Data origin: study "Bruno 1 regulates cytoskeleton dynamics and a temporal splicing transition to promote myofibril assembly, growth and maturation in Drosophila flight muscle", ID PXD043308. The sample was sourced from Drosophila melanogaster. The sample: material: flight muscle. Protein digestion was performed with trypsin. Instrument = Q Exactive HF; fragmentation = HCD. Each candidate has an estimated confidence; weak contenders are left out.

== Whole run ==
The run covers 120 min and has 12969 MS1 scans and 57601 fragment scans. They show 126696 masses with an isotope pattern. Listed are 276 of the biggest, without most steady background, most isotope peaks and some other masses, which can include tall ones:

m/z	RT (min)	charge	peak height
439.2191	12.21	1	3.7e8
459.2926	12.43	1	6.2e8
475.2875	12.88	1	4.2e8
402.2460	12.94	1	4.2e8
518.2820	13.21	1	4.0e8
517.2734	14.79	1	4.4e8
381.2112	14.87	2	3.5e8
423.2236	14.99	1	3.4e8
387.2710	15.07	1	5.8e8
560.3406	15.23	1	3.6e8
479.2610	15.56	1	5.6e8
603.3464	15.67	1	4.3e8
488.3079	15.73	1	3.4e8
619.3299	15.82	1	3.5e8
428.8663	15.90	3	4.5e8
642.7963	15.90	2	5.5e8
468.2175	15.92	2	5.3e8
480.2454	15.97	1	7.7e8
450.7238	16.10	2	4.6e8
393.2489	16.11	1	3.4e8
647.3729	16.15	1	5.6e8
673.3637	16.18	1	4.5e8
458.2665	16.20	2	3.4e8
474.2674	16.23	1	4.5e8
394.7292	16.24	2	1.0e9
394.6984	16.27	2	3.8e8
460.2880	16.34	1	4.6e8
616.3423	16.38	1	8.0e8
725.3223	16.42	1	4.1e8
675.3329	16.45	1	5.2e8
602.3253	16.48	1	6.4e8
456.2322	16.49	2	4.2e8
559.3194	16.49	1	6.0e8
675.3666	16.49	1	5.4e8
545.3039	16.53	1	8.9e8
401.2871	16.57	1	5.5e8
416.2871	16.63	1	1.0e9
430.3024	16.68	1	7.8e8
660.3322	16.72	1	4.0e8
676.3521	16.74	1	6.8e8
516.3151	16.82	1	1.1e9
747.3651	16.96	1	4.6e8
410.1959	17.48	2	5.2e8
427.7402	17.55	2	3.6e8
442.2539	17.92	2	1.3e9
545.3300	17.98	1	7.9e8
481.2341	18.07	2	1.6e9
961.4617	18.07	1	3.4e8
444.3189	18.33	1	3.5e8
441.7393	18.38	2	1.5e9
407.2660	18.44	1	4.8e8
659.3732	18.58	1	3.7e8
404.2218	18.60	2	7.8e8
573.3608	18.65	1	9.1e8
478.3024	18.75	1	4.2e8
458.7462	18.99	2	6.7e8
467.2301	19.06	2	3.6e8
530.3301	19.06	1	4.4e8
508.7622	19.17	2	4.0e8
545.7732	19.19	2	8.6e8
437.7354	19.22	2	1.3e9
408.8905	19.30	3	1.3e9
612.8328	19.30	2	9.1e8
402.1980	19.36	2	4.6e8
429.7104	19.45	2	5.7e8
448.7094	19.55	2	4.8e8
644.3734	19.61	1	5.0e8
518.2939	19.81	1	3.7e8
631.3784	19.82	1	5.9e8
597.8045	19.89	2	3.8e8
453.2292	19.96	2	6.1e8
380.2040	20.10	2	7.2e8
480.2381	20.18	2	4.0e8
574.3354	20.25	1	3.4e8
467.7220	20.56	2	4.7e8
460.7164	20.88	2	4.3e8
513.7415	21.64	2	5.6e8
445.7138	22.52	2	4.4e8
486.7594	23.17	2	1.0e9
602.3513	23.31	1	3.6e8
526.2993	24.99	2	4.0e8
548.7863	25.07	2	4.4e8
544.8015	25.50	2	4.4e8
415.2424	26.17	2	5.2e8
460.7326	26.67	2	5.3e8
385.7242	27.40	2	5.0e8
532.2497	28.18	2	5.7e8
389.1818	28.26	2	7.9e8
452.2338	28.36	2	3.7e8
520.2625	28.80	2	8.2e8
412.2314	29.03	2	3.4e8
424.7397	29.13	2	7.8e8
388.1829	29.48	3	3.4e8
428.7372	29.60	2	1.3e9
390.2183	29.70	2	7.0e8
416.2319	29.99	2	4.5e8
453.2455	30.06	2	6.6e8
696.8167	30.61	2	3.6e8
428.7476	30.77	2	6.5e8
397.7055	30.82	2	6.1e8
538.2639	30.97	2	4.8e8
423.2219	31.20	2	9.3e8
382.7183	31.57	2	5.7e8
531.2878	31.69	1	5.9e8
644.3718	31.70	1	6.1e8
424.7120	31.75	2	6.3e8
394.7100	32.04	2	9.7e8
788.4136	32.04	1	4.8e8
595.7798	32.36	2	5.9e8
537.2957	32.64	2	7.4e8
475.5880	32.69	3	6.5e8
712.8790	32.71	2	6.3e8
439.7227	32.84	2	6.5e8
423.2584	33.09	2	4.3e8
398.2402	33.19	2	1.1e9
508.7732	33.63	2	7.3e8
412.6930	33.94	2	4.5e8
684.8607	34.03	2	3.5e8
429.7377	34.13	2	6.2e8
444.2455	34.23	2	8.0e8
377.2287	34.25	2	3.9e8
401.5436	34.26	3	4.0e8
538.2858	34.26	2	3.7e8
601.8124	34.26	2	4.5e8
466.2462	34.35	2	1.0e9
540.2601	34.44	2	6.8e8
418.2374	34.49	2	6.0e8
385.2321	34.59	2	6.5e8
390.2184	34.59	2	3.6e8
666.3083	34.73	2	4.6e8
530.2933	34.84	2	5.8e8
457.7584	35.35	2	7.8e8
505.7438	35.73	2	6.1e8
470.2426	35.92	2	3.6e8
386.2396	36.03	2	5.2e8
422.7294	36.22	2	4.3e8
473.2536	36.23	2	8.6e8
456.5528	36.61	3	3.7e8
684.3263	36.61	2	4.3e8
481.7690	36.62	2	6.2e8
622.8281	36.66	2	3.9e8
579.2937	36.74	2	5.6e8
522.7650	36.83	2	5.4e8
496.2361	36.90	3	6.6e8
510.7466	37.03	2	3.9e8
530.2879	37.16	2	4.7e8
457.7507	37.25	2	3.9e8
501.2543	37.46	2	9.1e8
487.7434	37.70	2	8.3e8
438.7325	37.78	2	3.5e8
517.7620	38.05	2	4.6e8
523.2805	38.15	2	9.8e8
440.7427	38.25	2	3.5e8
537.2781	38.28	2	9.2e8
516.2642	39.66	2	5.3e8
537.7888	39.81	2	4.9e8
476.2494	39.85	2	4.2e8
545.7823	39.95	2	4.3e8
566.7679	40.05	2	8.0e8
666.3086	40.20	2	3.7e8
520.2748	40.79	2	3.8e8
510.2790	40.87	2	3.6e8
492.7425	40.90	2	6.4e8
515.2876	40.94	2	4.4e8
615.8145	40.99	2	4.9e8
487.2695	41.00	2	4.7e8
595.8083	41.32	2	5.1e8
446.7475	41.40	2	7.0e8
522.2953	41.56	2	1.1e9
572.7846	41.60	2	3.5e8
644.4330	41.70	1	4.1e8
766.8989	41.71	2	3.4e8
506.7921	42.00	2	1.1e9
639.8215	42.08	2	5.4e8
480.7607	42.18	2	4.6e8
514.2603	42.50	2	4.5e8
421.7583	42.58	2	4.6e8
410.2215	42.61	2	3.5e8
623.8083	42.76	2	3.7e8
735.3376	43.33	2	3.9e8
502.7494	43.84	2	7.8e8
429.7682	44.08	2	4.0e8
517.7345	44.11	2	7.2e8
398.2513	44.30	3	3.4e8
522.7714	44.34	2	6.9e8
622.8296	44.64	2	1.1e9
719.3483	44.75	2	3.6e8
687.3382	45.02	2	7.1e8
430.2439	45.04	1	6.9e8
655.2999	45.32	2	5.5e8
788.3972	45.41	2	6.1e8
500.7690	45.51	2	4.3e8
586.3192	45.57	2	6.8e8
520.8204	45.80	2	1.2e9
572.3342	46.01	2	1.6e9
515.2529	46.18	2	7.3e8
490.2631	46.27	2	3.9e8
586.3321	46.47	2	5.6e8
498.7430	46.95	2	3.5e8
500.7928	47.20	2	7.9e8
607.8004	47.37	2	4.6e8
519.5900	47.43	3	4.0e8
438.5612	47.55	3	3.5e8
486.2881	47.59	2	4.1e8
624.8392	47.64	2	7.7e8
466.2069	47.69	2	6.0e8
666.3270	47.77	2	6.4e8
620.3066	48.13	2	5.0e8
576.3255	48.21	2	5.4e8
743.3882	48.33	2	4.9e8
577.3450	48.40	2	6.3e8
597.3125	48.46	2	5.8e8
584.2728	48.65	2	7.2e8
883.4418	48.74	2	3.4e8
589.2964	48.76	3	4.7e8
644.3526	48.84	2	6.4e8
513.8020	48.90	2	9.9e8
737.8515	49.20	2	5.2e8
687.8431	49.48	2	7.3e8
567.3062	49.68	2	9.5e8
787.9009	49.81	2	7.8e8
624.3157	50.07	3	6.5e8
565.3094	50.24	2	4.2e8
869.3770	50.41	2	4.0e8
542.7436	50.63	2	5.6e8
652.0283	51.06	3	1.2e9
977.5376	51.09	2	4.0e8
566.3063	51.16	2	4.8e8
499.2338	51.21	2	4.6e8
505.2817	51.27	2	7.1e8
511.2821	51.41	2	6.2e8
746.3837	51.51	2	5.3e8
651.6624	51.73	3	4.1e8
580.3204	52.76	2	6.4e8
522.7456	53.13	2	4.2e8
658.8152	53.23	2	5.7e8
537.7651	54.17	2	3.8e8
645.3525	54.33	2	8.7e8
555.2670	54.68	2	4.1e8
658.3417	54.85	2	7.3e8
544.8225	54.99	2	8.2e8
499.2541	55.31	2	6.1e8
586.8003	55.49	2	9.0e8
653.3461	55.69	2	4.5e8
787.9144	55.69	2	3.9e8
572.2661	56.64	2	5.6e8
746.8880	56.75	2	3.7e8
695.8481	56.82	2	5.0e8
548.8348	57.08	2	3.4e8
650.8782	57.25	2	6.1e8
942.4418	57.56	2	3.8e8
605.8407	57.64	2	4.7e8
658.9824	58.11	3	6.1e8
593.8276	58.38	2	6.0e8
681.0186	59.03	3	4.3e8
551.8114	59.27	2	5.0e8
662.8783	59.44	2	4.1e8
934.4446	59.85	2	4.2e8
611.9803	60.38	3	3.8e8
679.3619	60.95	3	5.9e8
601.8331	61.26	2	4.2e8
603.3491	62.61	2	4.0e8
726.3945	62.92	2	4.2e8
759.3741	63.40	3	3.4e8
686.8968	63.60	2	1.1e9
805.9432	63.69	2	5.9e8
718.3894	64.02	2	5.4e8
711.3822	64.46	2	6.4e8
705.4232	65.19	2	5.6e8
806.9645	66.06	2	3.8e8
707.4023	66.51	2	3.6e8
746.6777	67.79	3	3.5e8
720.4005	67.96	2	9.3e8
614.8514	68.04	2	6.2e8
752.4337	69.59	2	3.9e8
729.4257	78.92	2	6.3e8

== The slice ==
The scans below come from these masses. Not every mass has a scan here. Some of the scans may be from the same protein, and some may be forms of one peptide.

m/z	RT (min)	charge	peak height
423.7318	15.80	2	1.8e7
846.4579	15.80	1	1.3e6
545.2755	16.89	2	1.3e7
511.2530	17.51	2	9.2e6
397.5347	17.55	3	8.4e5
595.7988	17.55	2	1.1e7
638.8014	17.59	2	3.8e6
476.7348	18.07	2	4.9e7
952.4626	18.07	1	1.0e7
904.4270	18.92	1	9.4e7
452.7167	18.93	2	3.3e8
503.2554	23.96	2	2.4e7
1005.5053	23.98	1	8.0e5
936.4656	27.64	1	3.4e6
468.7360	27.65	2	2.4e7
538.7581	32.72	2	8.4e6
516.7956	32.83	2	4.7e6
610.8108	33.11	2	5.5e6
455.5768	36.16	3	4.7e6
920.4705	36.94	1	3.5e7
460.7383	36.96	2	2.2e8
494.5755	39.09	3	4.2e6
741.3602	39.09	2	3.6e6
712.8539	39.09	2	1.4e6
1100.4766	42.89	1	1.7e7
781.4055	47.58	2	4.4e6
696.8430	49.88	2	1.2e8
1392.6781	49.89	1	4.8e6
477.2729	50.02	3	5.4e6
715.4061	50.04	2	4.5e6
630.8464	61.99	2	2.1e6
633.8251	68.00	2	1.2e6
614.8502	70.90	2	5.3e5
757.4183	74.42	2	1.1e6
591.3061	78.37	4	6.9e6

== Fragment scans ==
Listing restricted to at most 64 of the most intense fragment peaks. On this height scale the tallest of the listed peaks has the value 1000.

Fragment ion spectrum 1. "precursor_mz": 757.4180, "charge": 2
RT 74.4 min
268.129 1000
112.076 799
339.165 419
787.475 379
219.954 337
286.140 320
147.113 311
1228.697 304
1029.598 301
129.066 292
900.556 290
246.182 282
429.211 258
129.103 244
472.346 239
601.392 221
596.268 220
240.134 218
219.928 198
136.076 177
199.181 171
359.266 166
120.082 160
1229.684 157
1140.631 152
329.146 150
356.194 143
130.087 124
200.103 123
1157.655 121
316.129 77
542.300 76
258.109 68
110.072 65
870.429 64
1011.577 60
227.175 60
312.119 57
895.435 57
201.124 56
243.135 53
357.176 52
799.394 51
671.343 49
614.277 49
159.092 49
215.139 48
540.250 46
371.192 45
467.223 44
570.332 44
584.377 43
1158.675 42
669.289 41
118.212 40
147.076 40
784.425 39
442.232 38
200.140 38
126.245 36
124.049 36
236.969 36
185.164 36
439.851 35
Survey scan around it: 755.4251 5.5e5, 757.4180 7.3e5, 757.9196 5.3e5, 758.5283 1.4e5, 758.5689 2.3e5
Marked peaks:
ion	m/z
b2-H2O+	268.129
b3-H2O+	339.165
y6+	787.475
b2+	286.140
y1+	147.113
y10+	1228.697
y8+	1029.598
y7+	900.556
y2+	246.182
int. ELW	429.211
y1-H2O+	129.103
y4+	472.346
y5+	601.392
b5-H2O+	596.268
int. LI-CO	199.181
y3+	359.266
y9-NH3+	1140.631
int. AQE	329.146
int. K(+27.99)AQ	356.194
y1-NH3+	130.087
int. AQ	200.103
y9+	1157.655
int. WE	316.129
int. LWEL	542.300
int. QE	258.109
int. LI	227.175
b7-H2O+	895.435
int. EL	243.135
b3+	357.176
b5+	614.277
immonium W	159.092
int. EL-CO	215.139
int. QEL	371.192
b4-H2O+	467.223
y9-H2O++	570.332
int. AQEL	442.232
Interpretation: EK(+27.99)AQELWELIVK
Chance of being right: 90%

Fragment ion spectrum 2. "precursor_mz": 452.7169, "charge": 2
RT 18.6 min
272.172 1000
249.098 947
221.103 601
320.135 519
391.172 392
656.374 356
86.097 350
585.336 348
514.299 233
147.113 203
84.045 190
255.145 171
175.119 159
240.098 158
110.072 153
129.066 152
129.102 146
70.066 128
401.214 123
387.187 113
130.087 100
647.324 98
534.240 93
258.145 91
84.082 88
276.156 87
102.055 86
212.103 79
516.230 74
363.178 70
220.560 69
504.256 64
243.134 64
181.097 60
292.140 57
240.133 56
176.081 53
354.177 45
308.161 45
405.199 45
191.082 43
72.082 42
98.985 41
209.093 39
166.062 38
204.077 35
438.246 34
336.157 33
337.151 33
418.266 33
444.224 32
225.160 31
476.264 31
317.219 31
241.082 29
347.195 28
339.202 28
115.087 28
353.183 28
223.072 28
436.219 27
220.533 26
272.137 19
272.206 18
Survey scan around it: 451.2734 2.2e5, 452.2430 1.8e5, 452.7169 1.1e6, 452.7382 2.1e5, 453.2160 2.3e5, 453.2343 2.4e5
Marked peaks:
ion	m/z
immonium L/I	86.097
y1+	147.113
immonium E-H2O	84.045
b2-H2O+	240.098
y1-H2O+	129.102
y3-H2O+	387.187
y1-NH3+	130.087
y5+	647.324
y4+	534.240
y2-H2O+	258.145
immonium K-NH3	84.082
y2+	276.156
a1+	102.055
y4-H2O+	516.230
y3+	405.199
b2-NH3+	241.082
b3-H2O+	353.183
Interpretation: EQLEEEK
Chance of being right: 99%

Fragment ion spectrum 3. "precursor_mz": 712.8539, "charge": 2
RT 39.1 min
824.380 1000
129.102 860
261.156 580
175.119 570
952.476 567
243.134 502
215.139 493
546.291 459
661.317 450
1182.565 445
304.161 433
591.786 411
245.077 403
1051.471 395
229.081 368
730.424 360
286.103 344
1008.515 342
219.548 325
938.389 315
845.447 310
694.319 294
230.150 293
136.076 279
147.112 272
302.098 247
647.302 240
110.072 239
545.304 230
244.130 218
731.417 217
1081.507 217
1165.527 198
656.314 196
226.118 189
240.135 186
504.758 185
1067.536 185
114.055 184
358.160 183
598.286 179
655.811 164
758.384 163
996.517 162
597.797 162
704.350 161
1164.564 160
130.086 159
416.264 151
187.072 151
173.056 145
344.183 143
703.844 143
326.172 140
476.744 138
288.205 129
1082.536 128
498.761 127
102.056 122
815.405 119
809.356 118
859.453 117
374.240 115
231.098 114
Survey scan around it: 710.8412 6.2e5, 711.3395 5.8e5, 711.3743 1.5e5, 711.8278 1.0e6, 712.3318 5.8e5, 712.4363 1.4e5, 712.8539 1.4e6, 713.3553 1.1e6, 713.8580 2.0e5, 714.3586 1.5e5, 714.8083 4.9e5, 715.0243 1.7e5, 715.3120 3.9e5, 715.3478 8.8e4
Marked peaks:
ion	m/z
y6+	824.380
y1+	175.119
y7+	952.476
b2+	243.134
a2+	215.139
y4+	546.291
y5+	661.317
y9+	1182.565
y2+	304.161
y9++	591.786
immonium Y	136.076
y10-H2O++	647.302
y8+	1081.507
y9-NH3+	1165.527
y10++	656.314
int. DLE	358.160
precursor-H2O++ isotope	704.350
y9-H2O+	1164.564
b3+	344.183
precursor-H2O++	703.844
b3-H2O+	326.172
y7++	476.744
immonium E	102.056
int. ET	231.098
Interpretation: LETEKYDLEER
Chance of being right: 90%

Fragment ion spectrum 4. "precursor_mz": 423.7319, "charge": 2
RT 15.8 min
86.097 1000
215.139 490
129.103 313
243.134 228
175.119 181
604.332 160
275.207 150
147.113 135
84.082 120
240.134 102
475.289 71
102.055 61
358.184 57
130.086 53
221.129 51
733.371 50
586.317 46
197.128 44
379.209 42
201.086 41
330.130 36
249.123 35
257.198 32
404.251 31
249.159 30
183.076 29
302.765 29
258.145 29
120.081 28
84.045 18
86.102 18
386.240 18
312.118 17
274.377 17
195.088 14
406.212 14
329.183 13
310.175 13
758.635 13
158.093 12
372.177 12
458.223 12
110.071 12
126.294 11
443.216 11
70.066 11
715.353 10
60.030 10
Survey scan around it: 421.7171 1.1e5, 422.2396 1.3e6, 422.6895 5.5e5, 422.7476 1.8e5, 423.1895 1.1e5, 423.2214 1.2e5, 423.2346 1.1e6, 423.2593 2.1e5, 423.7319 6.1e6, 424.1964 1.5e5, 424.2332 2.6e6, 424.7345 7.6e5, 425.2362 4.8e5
Marked peaks:
ion	m/z
immonium L/I	86.097
a2+	215.139
y1-H2O+	129.103
b2+	243.134
y5+	604.332
y2+	275.207
y1+	147.113
immonium K-NH3	84.082
int. EK-H2O	240.134
y4+	475.289
immonium E	102.055
y6-H2O++	358.184
y1-NH3+	130.086
y6+	733.371
y5-H2O+	586.317
int. EA	201.086
int. EEA	330.130
y2-H2O+	257.198
y3+	404.251
int. EA-H2O	183.076
int. EK	258.145
immonium E-H2O	84.045
y3-H2O+	386.240
int. EEA-H2O	312.118
int. AEK	329.183
b3+	372.177
int. EAEK	458.223
b4+	443.216
Interpretation: LEEAEKK
Chance of being right: 99%

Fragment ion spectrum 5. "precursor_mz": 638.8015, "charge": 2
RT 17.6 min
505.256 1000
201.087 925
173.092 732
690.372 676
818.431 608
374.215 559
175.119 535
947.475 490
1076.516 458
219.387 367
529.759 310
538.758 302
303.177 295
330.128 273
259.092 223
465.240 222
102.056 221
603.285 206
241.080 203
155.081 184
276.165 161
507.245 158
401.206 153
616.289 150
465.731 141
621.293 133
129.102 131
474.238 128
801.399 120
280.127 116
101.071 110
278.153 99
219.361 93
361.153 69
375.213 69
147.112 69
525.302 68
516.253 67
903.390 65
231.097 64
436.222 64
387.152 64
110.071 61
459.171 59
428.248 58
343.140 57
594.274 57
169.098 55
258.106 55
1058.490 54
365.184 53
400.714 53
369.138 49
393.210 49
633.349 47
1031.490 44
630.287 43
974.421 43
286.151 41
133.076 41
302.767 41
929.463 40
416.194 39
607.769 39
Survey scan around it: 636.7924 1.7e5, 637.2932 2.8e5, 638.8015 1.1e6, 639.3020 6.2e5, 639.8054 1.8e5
Marked peaks:
ion	m/z
y4+	505.256
b2+	201.087
a2+	173.092
y5+	690.372
y6+	818.431
y3+	374.215
y1+	175.119
y7+	947.475
y8+	1076.516
y8-H2O++	529.759
y8++	538.758
y2+	303.177
b3+	330.128
int. EE	259.092
y7-H2O++	465.240
immonium E	102.056
y9++	603.285
int. EE-H2O	241.080
y6-NH3++	401.206
y7-NH3++	465.731
y7++	474.238
y6-NH3+	801.399
immonium Q	101.071
b7+	903.390
int. EE-CO	231.097
int. EEQ	387.152
b4+	459.171
y9-H2O++	594.274
int. EQ	258.106
int. EEQ-H2O	369.138
precursor-NH3++	630.287
b8+	974.421
y2-NH3+	286.151
y7-H2O+	929.463
Interpretation: AEEEQK(+57.02)MAQR
Chance of being right: 75%
Competing matches: other [25%]

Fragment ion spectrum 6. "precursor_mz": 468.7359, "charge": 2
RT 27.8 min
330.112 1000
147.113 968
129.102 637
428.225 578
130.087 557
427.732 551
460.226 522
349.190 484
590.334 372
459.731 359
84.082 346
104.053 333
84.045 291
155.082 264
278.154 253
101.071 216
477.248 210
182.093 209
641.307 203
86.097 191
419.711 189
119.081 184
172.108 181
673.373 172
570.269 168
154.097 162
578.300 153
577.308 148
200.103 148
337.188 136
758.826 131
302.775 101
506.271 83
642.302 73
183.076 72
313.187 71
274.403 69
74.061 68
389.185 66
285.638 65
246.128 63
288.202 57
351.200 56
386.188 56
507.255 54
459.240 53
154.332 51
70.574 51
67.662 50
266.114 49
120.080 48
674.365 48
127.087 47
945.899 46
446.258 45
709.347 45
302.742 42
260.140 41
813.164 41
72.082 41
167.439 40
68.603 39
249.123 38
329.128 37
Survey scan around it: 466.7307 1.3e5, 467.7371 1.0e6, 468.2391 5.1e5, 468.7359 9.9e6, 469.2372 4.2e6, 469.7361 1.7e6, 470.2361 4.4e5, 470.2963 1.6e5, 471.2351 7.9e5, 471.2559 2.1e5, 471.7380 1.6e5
Marked peaks:
ion	m/z
b3-NH3+	330.112
y1+	147.113
y1-H2O+	129.102
y1-NH3+	130.087
b4+	460.226
y3+	349.190
y5+	590.334
precursor-H2O++	459.731
immonium K-NH3	84.082
immonium M	104.053
immonium Q-NH3	84.045
y2+	278.154
a1+	101.071
y4+	477.248
b2-H2O+	182.093
b6-H2O+	641.307
immonium L/I	86.097
a2+	172.108
y6-CH4SO+	673.373
b5-H2O+	570.269
b2+	200.103
b6-NH3+	642.302
b2-NH3+	183.076
int. LQA	313.187
int. M(+15.99)LQ	389.185
y4-H2O+	459.240
b3-H2O+	329.128
Interpretation: QAM(+15.99)LQAMK
Chance of being right: 99%

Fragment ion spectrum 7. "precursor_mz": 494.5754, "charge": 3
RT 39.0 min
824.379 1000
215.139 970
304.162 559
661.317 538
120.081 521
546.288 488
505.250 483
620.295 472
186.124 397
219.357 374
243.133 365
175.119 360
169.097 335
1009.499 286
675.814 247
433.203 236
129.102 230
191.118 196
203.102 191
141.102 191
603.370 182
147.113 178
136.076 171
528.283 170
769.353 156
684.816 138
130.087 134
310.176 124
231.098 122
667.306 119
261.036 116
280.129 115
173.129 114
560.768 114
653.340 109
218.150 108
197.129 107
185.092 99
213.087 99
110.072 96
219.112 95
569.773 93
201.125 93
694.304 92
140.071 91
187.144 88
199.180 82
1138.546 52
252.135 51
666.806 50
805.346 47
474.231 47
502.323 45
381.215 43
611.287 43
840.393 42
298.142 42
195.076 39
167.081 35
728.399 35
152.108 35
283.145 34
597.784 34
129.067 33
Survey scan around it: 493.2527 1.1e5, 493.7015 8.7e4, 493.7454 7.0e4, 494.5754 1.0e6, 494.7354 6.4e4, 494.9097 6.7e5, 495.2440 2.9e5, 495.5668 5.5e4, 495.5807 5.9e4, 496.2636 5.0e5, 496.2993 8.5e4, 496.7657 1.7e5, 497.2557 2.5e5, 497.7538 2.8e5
Relative to scan 3, the neutral mass is about 57.01 Da heavier. The peaks in common include scan 3's b2+, y1+, y2+, y4+, y5+ and y6+. Shifted by that mass, divided by the ion's charge: that scan's y7+ to 1009.499, y7++ to 505.250, y9++ to 620.295, y10++ to 684.816.
Marked peaks:
ion	m/z
y6+	824.379
a2+	215.139
y2+	304.162
y5+	661.317
y4+	546.288
y7++	505.250
y9++	620.295
b2+	243.133
y1+	175.119
y7+	1009.499
y10-H2O++	675.814
y3+	433.203
int. ET-CO	203.102
immonium Y	136.076
y4-H2O+	528.283
y10++	684.816
int. ET	231.098
y8-H2O++	560.768
int. ET-H2O	213.087
y8++	569.773
y8+	1138.546
y9-H2O++	611.287
Interpretation: LETEK(+57.02)YDLEER
Chance of being right: 90%

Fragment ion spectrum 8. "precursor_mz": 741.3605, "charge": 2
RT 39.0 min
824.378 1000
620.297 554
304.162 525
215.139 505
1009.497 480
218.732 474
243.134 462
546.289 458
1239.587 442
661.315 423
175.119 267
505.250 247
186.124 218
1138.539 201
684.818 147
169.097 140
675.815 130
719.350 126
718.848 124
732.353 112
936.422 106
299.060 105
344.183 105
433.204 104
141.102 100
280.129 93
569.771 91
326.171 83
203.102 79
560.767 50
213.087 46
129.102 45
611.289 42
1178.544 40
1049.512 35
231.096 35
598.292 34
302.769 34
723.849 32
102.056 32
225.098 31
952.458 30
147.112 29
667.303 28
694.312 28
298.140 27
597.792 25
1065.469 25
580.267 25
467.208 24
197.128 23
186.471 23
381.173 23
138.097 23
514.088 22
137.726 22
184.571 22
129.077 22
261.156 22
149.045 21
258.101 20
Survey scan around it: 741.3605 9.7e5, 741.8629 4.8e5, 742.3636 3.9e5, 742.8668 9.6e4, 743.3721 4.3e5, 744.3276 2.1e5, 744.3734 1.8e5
The same neutral mass as scan 7, at another charge and at about the same time. The peaks in common include scan 7's y5+, y6+, y7+, y7++, y8+, y8++, y9++ and y10++.
Marked peaks:
ion	m/z
y6+	824.378
y9++	620.297
y2+	304.162
a2+	215.139
y7+	1009.497
b2+	243.134
y4+	546.289
y9+	1239.587
y5+	661.315
y1+	175.119
y7++	505.250
y8+	1138.539
y10++	684.818
y10-H2O++	675.815
precursor-H2O++	732.353
b7+	936.422
b3+	344.183
y3+	433.204
y8++	569.771
b3-H2O+	326.171
int. ET-CO	203.102
y8-H2O++	560.767
int. ET-H2O	213.087
y9-H2O++	611.289
b8+	1049.512
int. ET	231.096
immonium E	102.056
Interpretation: LETEK(+57.02)YDLEER
Chance of being right: 75%
Competing matches: other [25%]

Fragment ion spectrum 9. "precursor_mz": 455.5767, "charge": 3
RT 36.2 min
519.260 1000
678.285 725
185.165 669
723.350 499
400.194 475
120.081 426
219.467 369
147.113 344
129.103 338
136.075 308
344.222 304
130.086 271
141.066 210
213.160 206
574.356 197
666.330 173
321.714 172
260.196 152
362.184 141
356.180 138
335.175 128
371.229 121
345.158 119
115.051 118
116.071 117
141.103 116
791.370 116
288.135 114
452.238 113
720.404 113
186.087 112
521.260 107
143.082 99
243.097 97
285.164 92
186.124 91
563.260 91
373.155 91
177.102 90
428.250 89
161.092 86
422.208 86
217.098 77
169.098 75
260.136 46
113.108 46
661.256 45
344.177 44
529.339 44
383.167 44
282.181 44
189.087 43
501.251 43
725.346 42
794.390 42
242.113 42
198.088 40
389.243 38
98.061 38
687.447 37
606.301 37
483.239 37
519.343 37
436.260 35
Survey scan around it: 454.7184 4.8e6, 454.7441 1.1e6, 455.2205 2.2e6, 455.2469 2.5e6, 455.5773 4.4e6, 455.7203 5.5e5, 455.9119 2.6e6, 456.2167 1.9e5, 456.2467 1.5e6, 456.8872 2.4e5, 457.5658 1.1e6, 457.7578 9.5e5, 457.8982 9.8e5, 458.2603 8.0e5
Marked peaks:
ion	m/z
b5+	678.285
b3+	400.194
y1+	147.113
y1-H2O+	129.103
immonium Y	136.075
y5++	344.222
y1-NH3+	130.086
y4+	574.356
y2+	260.196
y3-H2O+	371.229
b6+	791.370
b2+	285.164
b4+	563.260
int. LK(+57.02)E	428.250
b5-NH3+	661.256
b3-NH3+	383.167
y3+	389.243
y5+	687.447
Interpretation: RQDYDLK(+57.02)ELK
Chance of being right: 70%
Competing matches: other [30%]

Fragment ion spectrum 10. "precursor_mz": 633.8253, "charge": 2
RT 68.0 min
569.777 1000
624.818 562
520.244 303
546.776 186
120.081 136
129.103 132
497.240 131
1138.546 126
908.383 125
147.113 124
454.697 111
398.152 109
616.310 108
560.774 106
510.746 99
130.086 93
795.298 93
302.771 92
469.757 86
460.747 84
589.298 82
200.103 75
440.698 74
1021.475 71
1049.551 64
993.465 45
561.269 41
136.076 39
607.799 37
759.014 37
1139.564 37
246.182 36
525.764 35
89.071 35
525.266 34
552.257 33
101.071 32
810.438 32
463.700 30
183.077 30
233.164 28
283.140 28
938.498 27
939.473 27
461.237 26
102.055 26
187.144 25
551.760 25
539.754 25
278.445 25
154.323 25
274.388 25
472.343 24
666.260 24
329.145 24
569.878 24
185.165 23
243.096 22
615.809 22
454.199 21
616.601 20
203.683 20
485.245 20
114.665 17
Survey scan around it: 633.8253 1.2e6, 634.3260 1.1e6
Against scan 1, the neutral mass is about 247.19 Da lighter. The peaks in common include scan 1's y1+, y2+ and y4+.
Marked peaks:
ion	m/z
precursor-H2O++	624.818
y1-H2O+	129.103
b7+	908.383
y1+	147.113
y1-NH3+	130.086
b6+	795.298
y7++	469.757
y7-H2O++	460.747
y9-H2O++	589.298
b2+	200.103
b8+	1021.475
a8+	993.465
y2+	246.182
y8-NH3++	525.764
y8-H2O++	525.266
immonium Q	101.071
b2-NH3+	183.077
y7+	938.498
y7-NH3++	461.237
immonium E	102.055
y4+	472.343
b3+	329.145
Interpretation: AQELWELIVK + a calcium ion in place of two protons (+37.947 Da) (site open)
Chance of being right: 90%

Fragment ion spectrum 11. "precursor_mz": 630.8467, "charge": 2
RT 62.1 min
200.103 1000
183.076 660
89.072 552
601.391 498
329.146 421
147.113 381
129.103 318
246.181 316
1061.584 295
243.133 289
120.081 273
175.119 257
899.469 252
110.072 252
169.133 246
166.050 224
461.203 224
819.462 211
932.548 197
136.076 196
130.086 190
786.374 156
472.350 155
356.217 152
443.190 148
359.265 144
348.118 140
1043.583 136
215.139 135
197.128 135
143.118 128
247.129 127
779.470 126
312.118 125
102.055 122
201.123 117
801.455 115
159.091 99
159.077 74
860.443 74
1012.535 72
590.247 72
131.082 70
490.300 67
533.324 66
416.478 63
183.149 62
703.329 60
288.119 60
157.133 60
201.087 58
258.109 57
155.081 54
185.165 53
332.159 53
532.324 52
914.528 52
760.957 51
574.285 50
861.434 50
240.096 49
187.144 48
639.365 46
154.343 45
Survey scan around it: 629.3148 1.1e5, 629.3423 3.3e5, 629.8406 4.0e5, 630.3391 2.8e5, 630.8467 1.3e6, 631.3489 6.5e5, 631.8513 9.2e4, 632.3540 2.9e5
Relative to scan 10, the neutral mass is about 5.96 Da lighter. Shared peaks include scan 10's b2+, b3+, y1+, y2+ and y4+. Shifted by that mass: scan 10's y7+ to 932.548.
Marked peaks:
ion	m/z
b2+	200.103
b2-NH3+	183.076
y5+	601.391
b3+	329.146
y1+	147.113
y1-H2O+	129.103
y2+	246.181
y8+	1061.584
int. EL	243.133
int. ELW(+31.99)	461.203
y6+	819.462
y7+	932.548
y1-NH3+	130.086
y4+	472.350
int. ELI	356.217
int. ELW(+31.99)-H2O	443.190
y3+	359.265
int. W(+31.99)E	348.118
y8-H2O+	1043.583
int. EL-CO	215.139
b3-NH3+	312.118
immonium E	102.055
y6-H2O+	801.455
immonium W	159.091
int. ELW(+31.99)E	590.247
int. QE	258.109
int. LW(+31.99)	332.159
y7-H2O+	914.528
int. LW(+31.99)EL	574.285
int. QE-H2O	240.096
Interpretation: AQELW(+31.99)ELIVK
Chance of being right: 90%

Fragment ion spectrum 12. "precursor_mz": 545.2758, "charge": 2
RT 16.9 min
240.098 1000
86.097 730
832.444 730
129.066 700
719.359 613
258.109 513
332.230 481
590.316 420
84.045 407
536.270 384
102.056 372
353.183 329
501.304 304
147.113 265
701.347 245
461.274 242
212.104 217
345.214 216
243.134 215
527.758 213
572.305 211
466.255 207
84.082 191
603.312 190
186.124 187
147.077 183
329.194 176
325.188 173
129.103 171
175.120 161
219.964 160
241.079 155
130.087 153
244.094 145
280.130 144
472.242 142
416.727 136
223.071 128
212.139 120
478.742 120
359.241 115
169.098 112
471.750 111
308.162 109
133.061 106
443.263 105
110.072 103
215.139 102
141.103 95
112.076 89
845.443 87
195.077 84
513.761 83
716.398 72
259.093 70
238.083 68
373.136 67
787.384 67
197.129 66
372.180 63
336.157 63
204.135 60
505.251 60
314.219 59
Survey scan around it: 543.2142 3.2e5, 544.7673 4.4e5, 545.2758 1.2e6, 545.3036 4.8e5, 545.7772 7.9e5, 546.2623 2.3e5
Relative to scan 2, this peptide measures about 185.12 Da heavier. Shared peaks include that scan's y1+. Moved by the same mass: scan 2's y2+ to 461.274 (y3+ here), y3+ to 590.316 (y4+ here), y4+ to 719.359 (y5+ here), y5+ to 832.444 (y6+ here).
Marked peaks:
ion	m/z
b2-H2O+	240.098
immonium L/I	86.097
y6+	832.444
y5+	719.359
b2+	258.109
y2+	332.230
y4+	590.316
immonium E-H2O	84.045
precursor-H2O++	536.270
a1+	102.056
b3-H2O+	353.183
y1+	147.113
y5-H2O+	701.347
y3+	461.274
int. LE	243.134
y4-H2O+	572.305
immonium K-NH3	84.082
y1-H2O+	129.103
y1-NH3+	130.087
y7-NH3++	472.242
y6++	416.727
y7-H2O++	471.750
y3-H2O+	443.263
int. LE-CO	215.139
int. EE	259.093
int. LEE	372.180
y2-H2O+	314.219
Interpretation: EQLEEEK(+57.02)K
Chance of being right: 75%
Competing matches: other [25%]

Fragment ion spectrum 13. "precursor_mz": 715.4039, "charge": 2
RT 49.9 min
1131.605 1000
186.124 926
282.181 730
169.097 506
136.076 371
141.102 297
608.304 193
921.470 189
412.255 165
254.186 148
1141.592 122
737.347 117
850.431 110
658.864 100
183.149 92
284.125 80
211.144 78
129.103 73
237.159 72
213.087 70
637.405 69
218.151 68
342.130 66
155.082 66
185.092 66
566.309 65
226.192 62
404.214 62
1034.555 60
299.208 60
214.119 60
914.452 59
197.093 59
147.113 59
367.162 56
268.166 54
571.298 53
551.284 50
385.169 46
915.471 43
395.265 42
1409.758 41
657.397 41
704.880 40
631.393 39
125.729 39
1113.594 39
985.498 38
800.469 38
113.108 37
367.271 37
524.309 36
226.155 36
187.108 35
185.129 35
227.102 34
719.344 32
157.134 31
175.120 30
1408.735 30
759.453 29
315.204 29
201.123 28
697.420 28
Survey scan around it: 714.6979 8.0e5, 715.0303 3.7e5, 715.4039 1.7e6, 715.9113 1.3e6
Marked peaks:
ion	m/z
y11+	1131.605
b2-NH3+	282.181
y6+	608.304
y9+	921.470
y7+	737.347
y8+	850.431
y12++	658.864
y1-H2O+	129.103
y2+	218.151
y11++	566.309
y4+	404.214
y10+	1034.555
b2+	299.208
y1+	147.113
y5+	551.284
int. PLAI	395.265
y11-H2O+	1113.594
int. PLAIE	524.309
y2-NH3+	201.123
Interpretation: IK(+57.02)PLAIEGFGEAK
Chance of being right: 90%

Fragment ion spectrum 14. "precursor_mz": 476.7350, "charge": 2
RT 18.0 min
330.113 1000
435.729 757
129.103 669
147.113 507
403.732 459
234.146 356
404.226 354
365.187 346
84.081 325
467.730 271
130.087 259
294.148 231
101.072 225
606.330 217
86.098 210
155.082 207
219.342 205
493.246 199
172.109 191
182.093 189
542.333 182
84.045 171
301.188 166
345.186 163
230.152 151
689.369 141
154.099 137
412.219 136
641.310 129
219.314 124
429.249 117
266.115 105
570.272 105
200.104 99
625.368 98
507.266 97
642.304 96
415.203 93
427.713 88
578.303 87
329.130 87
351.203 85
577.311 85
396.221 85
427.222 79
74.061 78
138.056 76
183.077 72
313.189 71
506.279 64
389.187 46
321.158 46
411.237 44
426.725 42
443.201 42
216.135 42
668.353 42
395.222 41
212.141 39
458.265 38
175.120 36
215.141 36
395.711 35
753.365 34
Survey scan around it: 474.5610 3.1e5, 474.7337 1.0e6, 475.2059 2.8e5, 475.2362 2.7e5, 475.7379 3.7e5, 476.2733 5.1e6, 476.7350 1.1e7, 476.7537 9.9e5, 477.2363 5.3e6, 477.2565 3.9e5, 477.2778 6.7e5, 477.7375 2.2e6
Relative to scan 6, the neutral mass is about 16.00 Da heavier. The peaks in common include scan 6's b2+ and y1+. Moved by the same mass: that scan's y2+ to 294.148, y3+ to 365.187, y4+ to 493.246, y5+ to 606.330.
Marked peaks:
ion	m/z
b3-NH3+	330.113
y1-H2O+	129.103
y1+	147.113
y3+	365.187
immonium K-NH3	84.081
precursor-H2O++	467.730
y1-NH3+	130.087
y2+	294.148
a1+	101.072
y5+	606.330
immonium L/I	86.098
y4+	493.246
a2+	172.109
b2-H2O+	182.093
y5-CH4SO+	542.333
immonium Q-NH3	84.045
y3-CH4SO+	301.188
y2-CH4SO+	230.152
y6-CH4SO+	689.369
b6-H2O+	641.310
y4-CH4SO+	429.249
b5-H2O+	570.272
b2+	200.104
b3-H2O+	329.130
b2-NH3+	183.077
int. LQA	313.189
int. M(+15.99)LQ	389.187
b4-NH3+	443.201
y6+	753.365
Interpretation: QAM(+15.99)LQAM(+15.99)K
Chance of being right: 99%

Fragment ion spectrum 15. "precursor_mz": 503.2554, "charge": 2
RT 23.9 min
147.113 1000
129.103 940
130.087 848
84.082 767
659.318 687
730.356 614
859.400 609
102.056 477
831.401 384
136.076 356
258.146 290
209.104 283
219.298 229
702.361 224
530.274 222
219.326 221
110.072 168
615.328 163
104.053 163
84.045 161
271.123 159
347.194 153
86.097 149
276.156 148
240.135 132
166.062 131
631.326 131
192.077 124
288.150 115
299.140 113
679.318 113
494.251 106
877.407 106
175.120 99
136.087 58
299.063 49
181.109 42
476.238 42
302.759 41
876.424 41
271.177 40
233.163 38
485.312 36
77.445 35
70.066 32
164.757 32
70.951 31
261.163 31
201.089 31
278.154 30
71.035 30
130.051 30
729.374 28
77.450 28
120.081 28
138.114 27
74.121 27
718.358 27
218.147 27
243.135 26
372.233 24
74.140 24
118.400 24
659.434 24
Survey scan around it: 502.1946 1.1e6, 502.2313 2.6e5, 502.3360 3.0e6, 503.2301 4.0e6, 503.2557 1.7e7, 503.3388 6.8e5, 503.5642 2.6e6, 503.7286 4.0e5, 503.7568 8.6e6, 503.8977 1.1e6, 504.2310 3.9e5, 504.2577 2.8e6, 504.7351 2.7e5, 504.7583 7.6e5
Marked peaks:
ion	m/z
y1+	147.113
y1-H2O+	129.103
y1-NH3+	130.087
immonium K-NH3	84.082
b5+	659.318
b6+	730.356
b7+	859.400
immonium E	102.056
a7+	831.401
y2-H2O+	258.146
a6+	702.361
b4+	530.274
immonium M	104.053
immonium E-H2O	84.045
b2-NH3+	271.123
y3+	347.194
immonium L/I	86.097
y2+	276.156
a5+	631.326
b2+	288.150
precursor-H2O++	494.251
y4+	476.238
int. EA	201.089
y6+	718.358
int. LE	243.135
Interpretation: MRLEEAEK
Chance of being right: 99%

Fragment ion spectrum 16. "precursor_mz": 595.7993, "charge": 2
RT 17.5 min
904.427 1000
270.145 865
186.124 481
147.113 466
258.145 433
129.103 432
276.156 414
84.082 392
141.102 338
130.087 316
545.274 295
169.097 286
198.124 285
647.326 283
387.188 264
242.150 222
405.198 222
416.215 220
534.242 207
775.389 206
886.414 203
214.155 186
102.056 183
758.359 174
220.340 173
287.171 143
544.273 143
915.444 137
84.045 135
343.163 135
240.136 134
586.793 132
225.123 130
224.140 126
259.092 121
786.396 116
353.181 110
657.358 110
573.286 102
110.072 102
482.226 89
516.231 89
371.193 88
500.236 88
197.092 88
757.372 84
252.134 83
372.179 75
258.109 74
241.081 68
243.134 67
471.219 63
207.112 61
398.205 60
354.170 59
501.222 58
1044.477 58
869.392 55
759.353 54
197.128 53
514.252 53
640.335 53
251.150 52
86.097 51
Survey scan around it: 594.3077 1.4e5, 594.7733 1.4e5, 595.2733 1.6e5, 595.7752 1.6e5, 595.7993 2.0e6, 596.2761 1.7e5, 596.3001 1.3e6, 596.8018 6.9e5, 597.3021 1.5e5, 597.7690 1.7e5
Against scan 2, this peptide measures about 286.16 Da heavier. The peaks in common include that scan's y1+, y2+, y3+, y4+ and y5+.
Marked peaks:
ion	m/z
y7+	904.427
b2-NH3+	270.145
y1+	147.113
y2-H2O+	258.145
y1-H2O+	129.103
y2+	276.156
immonium K-NH3	84.082
y1-NH3+	130.087
y8++	545.274
y5+	647.326
y3-H2O+	387.188
int. QL	242.150
y3+	405.198
b3+	416.215
y4+	534.242
y6+	775.389
y7-H2O+	886.414
int. QL-CO	214.155
immonium E	102.056
y6-NH3+	758.359
b2+	287.171
b4+	544.273
b7+	915.444
immonium E-H2O	84.045
precursor-H2O++	586.793
int. LE-H2O	225.123
int. EE	259.092
b6+	786.396
int. EQL-H2O	353.181
b5+	657.358
y4-H2O+	516.231
int. EQL	371.193
int. EQLE	500.236
y6-H2O+	757.372
int. LEE	372.179
int. EQ	258.109
int. EE-H2O	241.081
int. LE	243.134
b3-H2O+	398.205
int. LEEE	501.222
b8+	1044.477
b5-NH3+	640.335
immonium L/I	86.097
Interpretation: TK(+57.02)EQLEEEK
Chance of being right: 90%

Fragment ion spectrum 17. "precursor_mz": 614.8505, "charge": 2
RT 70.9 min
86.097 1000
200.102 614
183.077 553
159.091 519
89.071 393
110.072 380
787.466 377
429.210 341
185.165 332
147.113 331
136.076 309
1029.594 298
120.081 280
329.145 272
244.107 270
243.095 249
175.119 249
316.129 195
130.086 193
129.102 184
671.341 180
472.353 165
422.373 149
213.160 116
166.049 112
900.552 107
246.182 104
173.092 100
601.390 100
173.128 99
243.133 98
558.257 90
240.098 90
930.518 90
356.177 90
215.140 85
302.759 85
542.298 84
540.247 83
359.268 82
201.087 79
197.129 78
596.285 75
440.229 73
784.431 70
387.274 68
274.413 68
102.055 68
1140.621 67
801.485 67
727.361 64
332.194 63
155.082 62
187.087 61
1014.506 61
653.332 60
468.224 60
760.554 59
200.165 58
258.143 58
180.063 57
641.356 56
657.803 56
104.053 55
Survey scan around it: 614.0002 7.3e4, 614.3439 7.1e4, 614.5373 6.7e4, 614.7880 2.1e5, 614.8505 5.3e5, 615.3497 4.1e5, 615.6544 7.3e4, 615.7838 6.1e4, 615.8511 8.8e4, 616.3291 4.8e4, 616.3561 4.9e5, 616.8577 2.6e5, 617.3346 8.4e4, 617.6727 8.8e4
Relative to scan 11, this peptide measures about 31.99 Da lighter. The peaks in common include that scan's b2+, b3+, y1+, y2+, y3+, y4+ and y5+. Moved by the same mass: scan 11's y6+ to 787.466, y7+ to 900.552, y8+ to 1029.594.
Marked peaks:
ion	m/z
immonium L/I	86.097
b2+	200.102
b2-NH3+	183.077
immonium W	159.091
y6+	787.466
int. ELW	429.210
int. IV-CO	185.165
y1+	147.113
y8+	1029.594
b3+	329.145
int. WE	316.129
y1-NH3+	130.086
y1-H2O+	129.102
y4+	472.353
int. IV	213.160
y7+	900.552
y2+	246.182
y5+	601.390
int. EL	243.133
int. ELWE	558.257
int. EL-CO	215.140
int. LWEL	542.298
y3+	359.268
immonium E	102.055
y9-NH3+	1140.621
Interpretation: AQELWELIVK
Chance of being right: 99%

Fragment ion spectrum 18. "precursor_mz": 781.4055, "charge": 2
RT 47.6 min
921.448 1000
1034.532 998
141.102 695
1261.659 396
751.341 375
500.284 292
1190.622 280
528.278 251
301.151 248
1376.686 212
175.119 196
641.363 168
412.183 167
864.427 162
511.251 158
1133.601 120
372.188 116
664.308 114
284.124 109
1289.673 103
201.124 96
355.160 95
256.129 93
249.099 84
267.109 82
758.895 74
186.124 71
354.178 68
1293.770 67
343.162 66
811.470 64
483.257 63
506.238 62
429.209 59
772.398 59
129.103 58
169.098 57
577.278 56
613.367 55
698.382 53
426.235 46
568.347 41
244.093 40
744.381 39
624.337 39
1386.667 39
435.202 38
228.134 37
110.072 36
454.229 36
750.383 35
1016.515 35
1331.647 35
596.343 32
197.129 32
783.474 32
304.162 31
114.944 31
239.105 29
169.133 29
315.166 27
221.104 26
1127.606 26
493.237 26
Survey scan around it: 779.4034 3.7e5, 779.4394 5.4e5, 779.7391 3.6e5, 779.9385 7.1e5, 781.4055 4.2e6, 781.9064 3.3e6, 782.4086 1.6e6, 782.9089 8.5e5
Marked peaks:
ion	m/z
y9+	921.448
y10+	1034.532
y13+	1261.659
y7+	751.341
a5+	500.284
y12+	1190.622
b5+	528.278
b2+	301.151
y14+	1376.686
y1+	175.119
b6+	641.363
b4-NH3+	412.183
y8+	864.427
b5-NH3+	511.251
y11+	1133.601
b3+	372.188
y6+	664.308
b2-NH3+	284.124
int. LS	201.124
b3-NH3+	355.160
b1+	186.124
b3-H2O+	354.178
int. DAGV	343.162
b8+	811.470
y4+	506.238
b4+	429.209
precursor-H2O++	772.398
y5+	577.278
a6+	613.367
b7+	698.382
int. DAG	244.093
b6-NH3+	624.337
y3+	435.202
int. AGV	228.134
y10-H2O+	1016.515
a8+	783.474
y2+	304.162
b12+	1127.606
Interpretation: (+57.02)-KDAGVLGLSSAAMER
Chance of being right: 65%
Competing matches: K(+57.02)DAGVLGLSSAAMER [25%]
The fragments leave the site open.

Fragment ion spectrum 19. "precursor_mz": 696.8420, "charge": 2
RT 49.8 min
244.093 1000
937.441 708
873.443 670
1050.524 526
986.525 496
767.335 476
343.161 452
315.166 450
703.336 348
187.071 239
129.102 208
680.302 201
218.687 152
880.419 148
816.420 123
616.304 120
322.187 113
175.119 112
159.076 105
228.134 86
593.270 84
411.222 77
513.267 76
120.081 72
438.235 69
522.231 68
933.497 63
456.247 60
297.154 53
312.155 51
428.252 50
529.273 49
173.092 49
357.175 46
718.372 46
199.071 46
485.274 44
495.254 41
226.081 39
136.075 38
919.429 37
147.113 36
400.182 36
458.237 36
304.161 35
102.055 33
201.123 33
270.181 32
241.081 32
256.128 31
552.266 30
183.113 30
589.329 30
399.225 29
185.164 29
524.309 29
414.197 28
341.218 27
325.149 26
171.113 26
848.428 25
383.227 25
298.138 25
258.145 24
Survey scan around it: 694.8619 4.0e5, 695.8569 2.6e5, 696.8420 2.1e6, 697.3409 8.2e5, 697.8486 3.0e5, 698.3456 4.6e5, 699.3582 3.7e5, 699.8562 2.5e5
Marked peaks:
ion	m/z
b3+	244.093
y9+	937.441
y9-CH4SO+	873.443
y10+	1050.524
y10-CH4SO+	986.525
y7+	767.335
b4+	343.161
a4+	315.166
y7-CH4SO+	703.336
b2+	187.071
y6+	680.302
y8+	880.419
y8-CH4SO+	816.420
y6-CH4SO+	616.304
y1+	175.119
a2+	159.076
int. AGV	228.134
y5+	593.270
b6+	513.267
b5-H2O+	438.235
y4+	522.231
b5+	456.247
a5+	428.252
y5-CH4SO+	529.273
a6+	485.274
b6-H2O+	495.254
b3-H2O+	226.081
y9-H2O+	919.429
y4-CH4SO+	458.237
y2+	304.161
immonium E	102.055
int. LS	201.123
int. GVL	270.181
int. LS-H2O	183.113
int. AGVL	341.218
b4-H2O+	325.149
int. LG	171.113
int. GLS	258.145
Interpretation: DAGVLGLSSAAM(+15.99)ER
Chance of being right: 99%

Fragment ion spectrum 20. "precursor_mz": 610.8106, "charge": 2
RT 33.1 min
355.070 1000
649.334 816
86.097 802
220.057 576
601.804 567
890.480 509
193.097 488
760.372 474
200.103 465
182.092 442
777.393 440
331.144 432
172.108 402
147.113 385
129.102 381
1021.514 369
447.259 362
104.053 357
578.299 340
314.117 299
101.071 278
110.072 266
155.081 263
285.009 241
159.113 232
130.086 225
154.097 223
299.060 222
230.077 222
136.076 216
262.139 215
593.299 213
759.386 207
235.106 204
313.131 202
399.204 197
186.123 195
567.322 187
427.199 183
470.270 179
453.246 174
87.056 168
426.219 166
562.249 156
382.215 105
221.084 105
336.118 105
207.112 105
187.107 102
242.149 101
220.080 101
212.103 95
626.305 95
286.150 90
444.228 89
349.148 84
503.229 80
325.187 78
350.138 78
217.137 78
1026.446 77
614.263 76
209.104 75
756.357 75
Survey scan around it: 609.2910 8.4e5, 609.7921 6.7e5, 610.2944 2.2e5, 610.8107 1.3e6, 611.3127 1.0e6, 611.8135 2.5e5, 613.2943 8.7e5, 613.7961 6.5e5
Against scan 14, this peptide measures about 268.15 Da heavier. The peaks in common include scan 14's b2+ and y1+. Shifted by that mass: scan 14's y6+ to 1021.514 (y8+ here).
Marked peaks:
ion	m/z
y5+	649.334
immonium L/I	86.097
precursor-H2O++	601.804
y7+	890.480
y6-NH3+	760.372
b2+	200.103
b2-H2O+	182.092
y6+	777.393
b3+	331.144
a2+	172.108
y1+	147.113
y1-H2O+	129.102
y8+	1021.514
y3+	447.259
immonium M	104.053
y4+	578.299
b3-NH3+	314.117
a1+	101.071
y1-NH3+	130.086
y2+	262.139
y6-H2O+	759.386
b3-H2O+	313.131
b4-NH3+	427.199
b4-H2O+	426.219
int. LQ	242.149
b4+	444.228
int. AMK(+57.02)D	503.229
b7-H2O+	756.357
Interpretation: QAMLQAMK(+57.02)DK
Chance of being right: 75%
Competing matches: other [25%]

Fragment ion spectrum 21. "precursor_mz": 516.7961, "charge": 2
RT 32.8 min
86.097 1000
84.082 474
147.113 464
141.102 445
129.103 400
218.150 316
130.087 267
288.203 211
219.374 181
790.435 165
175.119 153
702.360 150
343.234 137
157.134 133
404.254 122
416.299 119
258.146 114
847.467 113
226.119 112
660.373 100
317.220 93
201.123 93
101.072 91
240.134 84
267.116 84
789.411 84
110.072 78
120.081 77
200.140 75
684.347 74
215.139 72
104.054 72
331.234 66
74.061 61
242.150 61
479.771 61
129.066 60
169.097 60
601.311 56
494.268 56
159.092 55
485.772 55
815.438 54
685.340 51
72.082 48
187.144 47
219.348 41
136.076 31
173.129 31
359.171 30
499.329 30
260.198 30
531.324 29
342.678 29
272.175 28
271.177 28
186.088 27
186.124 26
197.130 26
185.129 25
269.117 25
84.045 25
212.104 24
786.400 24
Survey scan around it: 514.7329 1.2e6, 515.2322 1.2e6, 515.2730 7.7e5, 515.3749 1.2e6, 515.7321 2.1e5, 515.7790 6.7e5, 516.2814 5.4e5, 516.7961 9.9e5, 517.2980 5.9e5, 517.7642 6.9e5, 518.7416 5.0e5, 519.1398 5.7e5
Marked peaks:
ion	m/z
immonium L/I	86.097
immonium K-NH3	84.082
y1+	147.113
y1-H2O+	129.103
y2+	218.150
y1-NH3+	130.087
b6+	702.360
int. IA-CO	157.134
y8+	847.467
b2-NH3+	226.119
y2-NH3+	201.123
immonium F	120.081
y2-H2O+	200.140
b6-H2O+	684.347
int. TI	215.139
y3+	331.234
immonium T	74.061
b5+	601.311
b7+	815.438
int. TI-CO	187.144
int. PNF	359.171
b6-H2O++	342.678
int. TI-H2O	197.130
int. IA	185.129
int. PN	212.104
Interpretation: K(+57.02)GPNFTIAK
Chance of being right: 70%
Competing matches: (+57.02)-KGPNFTIAK [5%]; other [25%]
The fragments leave the site open.

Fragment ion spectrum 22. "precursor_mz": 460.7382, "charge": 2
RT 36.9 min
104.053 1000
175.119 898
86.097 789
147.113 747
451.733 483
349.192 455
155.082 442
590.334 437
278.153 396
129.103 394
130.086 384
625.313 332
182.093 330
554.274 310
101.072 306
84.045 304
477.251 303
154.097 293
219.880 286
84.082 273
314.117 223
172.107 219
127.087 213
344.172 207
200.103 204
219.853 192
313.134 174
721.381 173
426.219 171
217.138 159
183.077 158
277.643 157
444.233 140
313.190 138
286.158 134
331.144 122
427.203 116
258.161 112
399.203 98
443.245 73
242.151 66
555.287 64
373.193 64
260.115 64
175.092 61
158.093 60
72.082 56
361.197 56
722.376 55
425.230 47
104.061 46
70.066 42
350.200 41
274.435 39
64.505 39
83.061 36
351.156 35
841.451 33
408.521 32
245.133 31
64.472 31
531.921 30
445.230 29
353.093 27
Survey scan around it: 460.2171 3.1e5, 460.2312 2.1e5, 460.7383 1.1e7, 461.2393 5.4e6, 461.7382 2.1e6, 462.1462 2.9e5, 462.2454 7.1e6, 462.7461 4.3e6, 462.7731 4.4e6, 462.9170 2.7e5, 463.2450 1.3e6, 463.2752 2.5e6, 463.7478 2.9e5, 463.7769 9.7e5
Compared with scan 6, the neutral mass is about 16.00 Da lighter. Recurring here: that scan's b2+, y1+, y2+, y3+, y4+ and y5+. Shifted by that mass: that scan's b4+ to 444.233.
Marked peaks:
ion	m/z
immonium M	104.053
immonium L/I	86.097
y1+	147.113
precursor-H2O++	451.733
y3+	349.192
y5+	590.334
y2+	278.153
y1-H2O+	129.103
y1-NH3+	130.086
b6-H2O+	625.313
b2-H2O+	182.093
b5-H2O+	554.274
a1+	101.072
immonium Q-NH3	84.045
y4+	477.251
immonium K-NH3	84.082
b3-NH3+	314.117
a2+	172.107
b2+	200.103
b3-H2O+	313.134
y6+	721.381
b4-H2O+	426.219
int. ML-CO	217.138
b2-NH3+	183.077
b4+	444.233
int. LQA	313.190
b3+	331.144
b4-NH3+	427.203
int. LQ	242.151
int. MLQ	373.193
y6++	361.197
int. ML	245.133
Interpretation: QAMLQAMK
Chance of being right: 99%

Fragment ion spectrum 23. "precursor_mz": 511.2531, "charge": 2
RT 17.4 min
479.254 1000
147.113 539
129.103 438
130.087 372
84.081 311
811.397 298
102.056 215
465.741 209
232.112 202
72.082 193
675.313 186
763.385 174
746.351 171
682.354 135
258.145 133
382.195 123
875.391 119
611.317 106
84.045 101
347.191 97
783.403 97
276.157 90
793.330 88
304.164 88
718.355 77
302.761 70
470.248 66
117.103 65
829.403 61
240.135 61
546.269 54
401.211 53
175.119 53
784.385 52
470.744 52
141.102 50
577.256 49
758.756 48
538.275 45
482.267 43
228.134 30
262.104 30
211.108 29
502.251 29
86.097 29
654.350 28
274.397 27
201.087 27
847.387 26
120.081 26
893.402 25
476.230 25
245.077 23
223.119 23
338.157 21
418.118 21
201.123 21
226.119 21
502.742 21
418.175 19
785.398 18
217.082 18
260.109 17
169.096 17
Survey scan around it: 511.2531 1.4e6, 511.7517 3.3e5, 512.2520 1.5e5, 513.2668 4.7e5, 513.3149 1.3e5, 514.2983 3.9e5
Relative to scan 15, this peptide measures about 16.00 Da heavier. Shared peaks include scan 15's y1+, y2+, y3+, y4+ and y6+. Shifted by that mass: scan 15's b4+ to 546.269, b5+ to 675.313, b6+ to 746.351, b7+ to 875.391.
Marked peaks:
ion	m/z
precursor-CH4SO++	479.254
y1+	147.113
y1-H2O+	129.103
y1-NH3+	130.087
immonium K-NH3	84.081
b7-CH4SO+	811.397
immonium E	102.056
b5+	675.313
b6+	746.351
b6-CH4SO+	682.354
y2-H2O+	258.145
b7+	875.391
b5-CH4SO+	611.317
immonium E-H2O	84.045
y3+	347.191
y2+	276.157
y6+	718.355
b4+	546.269
precursor-H2O++	502.251
immonium L/I	86.097
y4+	476.230
b5++	338.157
precursor-NH3++	502.742
Interpretation: M(+15.99)RLEEAEK
Chance of being right: 99%

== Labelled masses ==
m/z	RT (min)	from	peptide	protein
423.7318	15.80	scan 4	LEEAEKK	up (or a close relative)
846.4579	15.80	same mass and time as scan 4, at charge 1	LEEAEKK	up (or a close relative)
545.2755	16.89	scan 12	EQLEEEK(+57.02)K (uncertain)	up, if the peptide is right
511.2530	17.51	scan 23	M(+15.99)RLEEAEK	up
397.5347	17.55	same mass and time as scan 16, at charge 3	TK(+57.02)EQLEEEK	up
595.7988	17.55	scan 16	TK(+57.02)EQLEEEK	up
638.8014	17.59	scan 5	AEEEQK(+57.02)MAQR (uncertain)	up, if the peptide is right
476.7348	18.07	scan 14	QAM(+15.99)LQAM(+15.99)K	up
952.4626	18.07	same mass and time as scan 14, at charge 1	QAM(+15.99)LQAM(+15.99)K	up
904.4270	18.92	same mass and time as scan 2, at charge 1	EQLEEEK	up
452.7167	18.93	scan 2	EQLEEEK	up
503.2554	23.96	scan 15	MRLEEAEK	up
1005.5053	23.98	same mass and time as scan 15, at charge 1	MRLEEAEK	up
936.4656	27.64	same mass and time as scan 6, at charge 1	QAM(+15.99)LQAMK	up
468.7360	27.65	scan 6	QAM(+15.99)LQAMK	up
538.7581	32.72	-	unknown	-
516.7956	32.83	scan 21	K(+57.02)GPNFTIAK (uncertain)	up, if the peptide is right
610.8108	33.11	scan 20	QAMLQAMK(+57.02)DK (uncertain)	up, if the peptide is right
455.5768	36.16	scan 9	RQDYDLK(+57.02)ELK (uncertain)	up, if the peptide is right
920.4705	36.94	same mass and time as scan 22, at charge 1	QAMLQAMK	up
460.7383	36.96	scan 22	QAMLQAMK	up
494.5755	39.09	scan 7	LETEK(+57.02)YDLEER	up
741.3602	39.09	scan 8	LETEK(+57.02)YDLEER (uncertain)	up, if the peptide is right
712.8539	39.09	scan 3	LETEKYDLEER	up
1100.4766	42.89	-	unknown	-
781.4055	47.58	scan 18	(+57.02)-KDAGVLGLSSAAMER (site uncertain)	up
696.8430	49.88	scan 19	DAGVLGLSSAAM(+15.99)ER	up
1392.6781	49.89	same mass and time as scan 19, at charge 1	DAGVLGLSSAAM(+15.99)ER	up
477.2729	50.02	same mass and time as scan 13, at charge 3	IK(+57.02)PLAIEGFGEAK	up
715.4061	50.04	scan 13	IK(+57.02)PLAIEGFGEAK	up
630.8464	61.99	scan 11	AQELW(+31.99)ELIVK	up
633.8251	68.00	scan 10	AQELWELIVK, carrying a calcium ion in place of two protons (+37.947 Da) at an undetermined site	up
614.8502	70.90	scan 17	AQELWELIVK	up
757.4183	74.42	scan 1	EK(+27.99)AQELWELIVK	up
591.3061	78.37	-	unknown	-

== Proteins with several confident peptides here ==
- Scans 1, 2, 3, 4, 6, 7, 10, 11, 13, 14, 15, 16, 17, 18, 19, 22 and 23: 11 peptides of Troponin T, skeletal muscle (up, P19351). These scans cover residues 120-128, 130-137, 151-165, 168-176, 184-196 and 199-221 of its 397 residues. 1 of the peptides could also come from a close relative. Scans 5, 8, 9, 12, 20 and 21 may belong here too.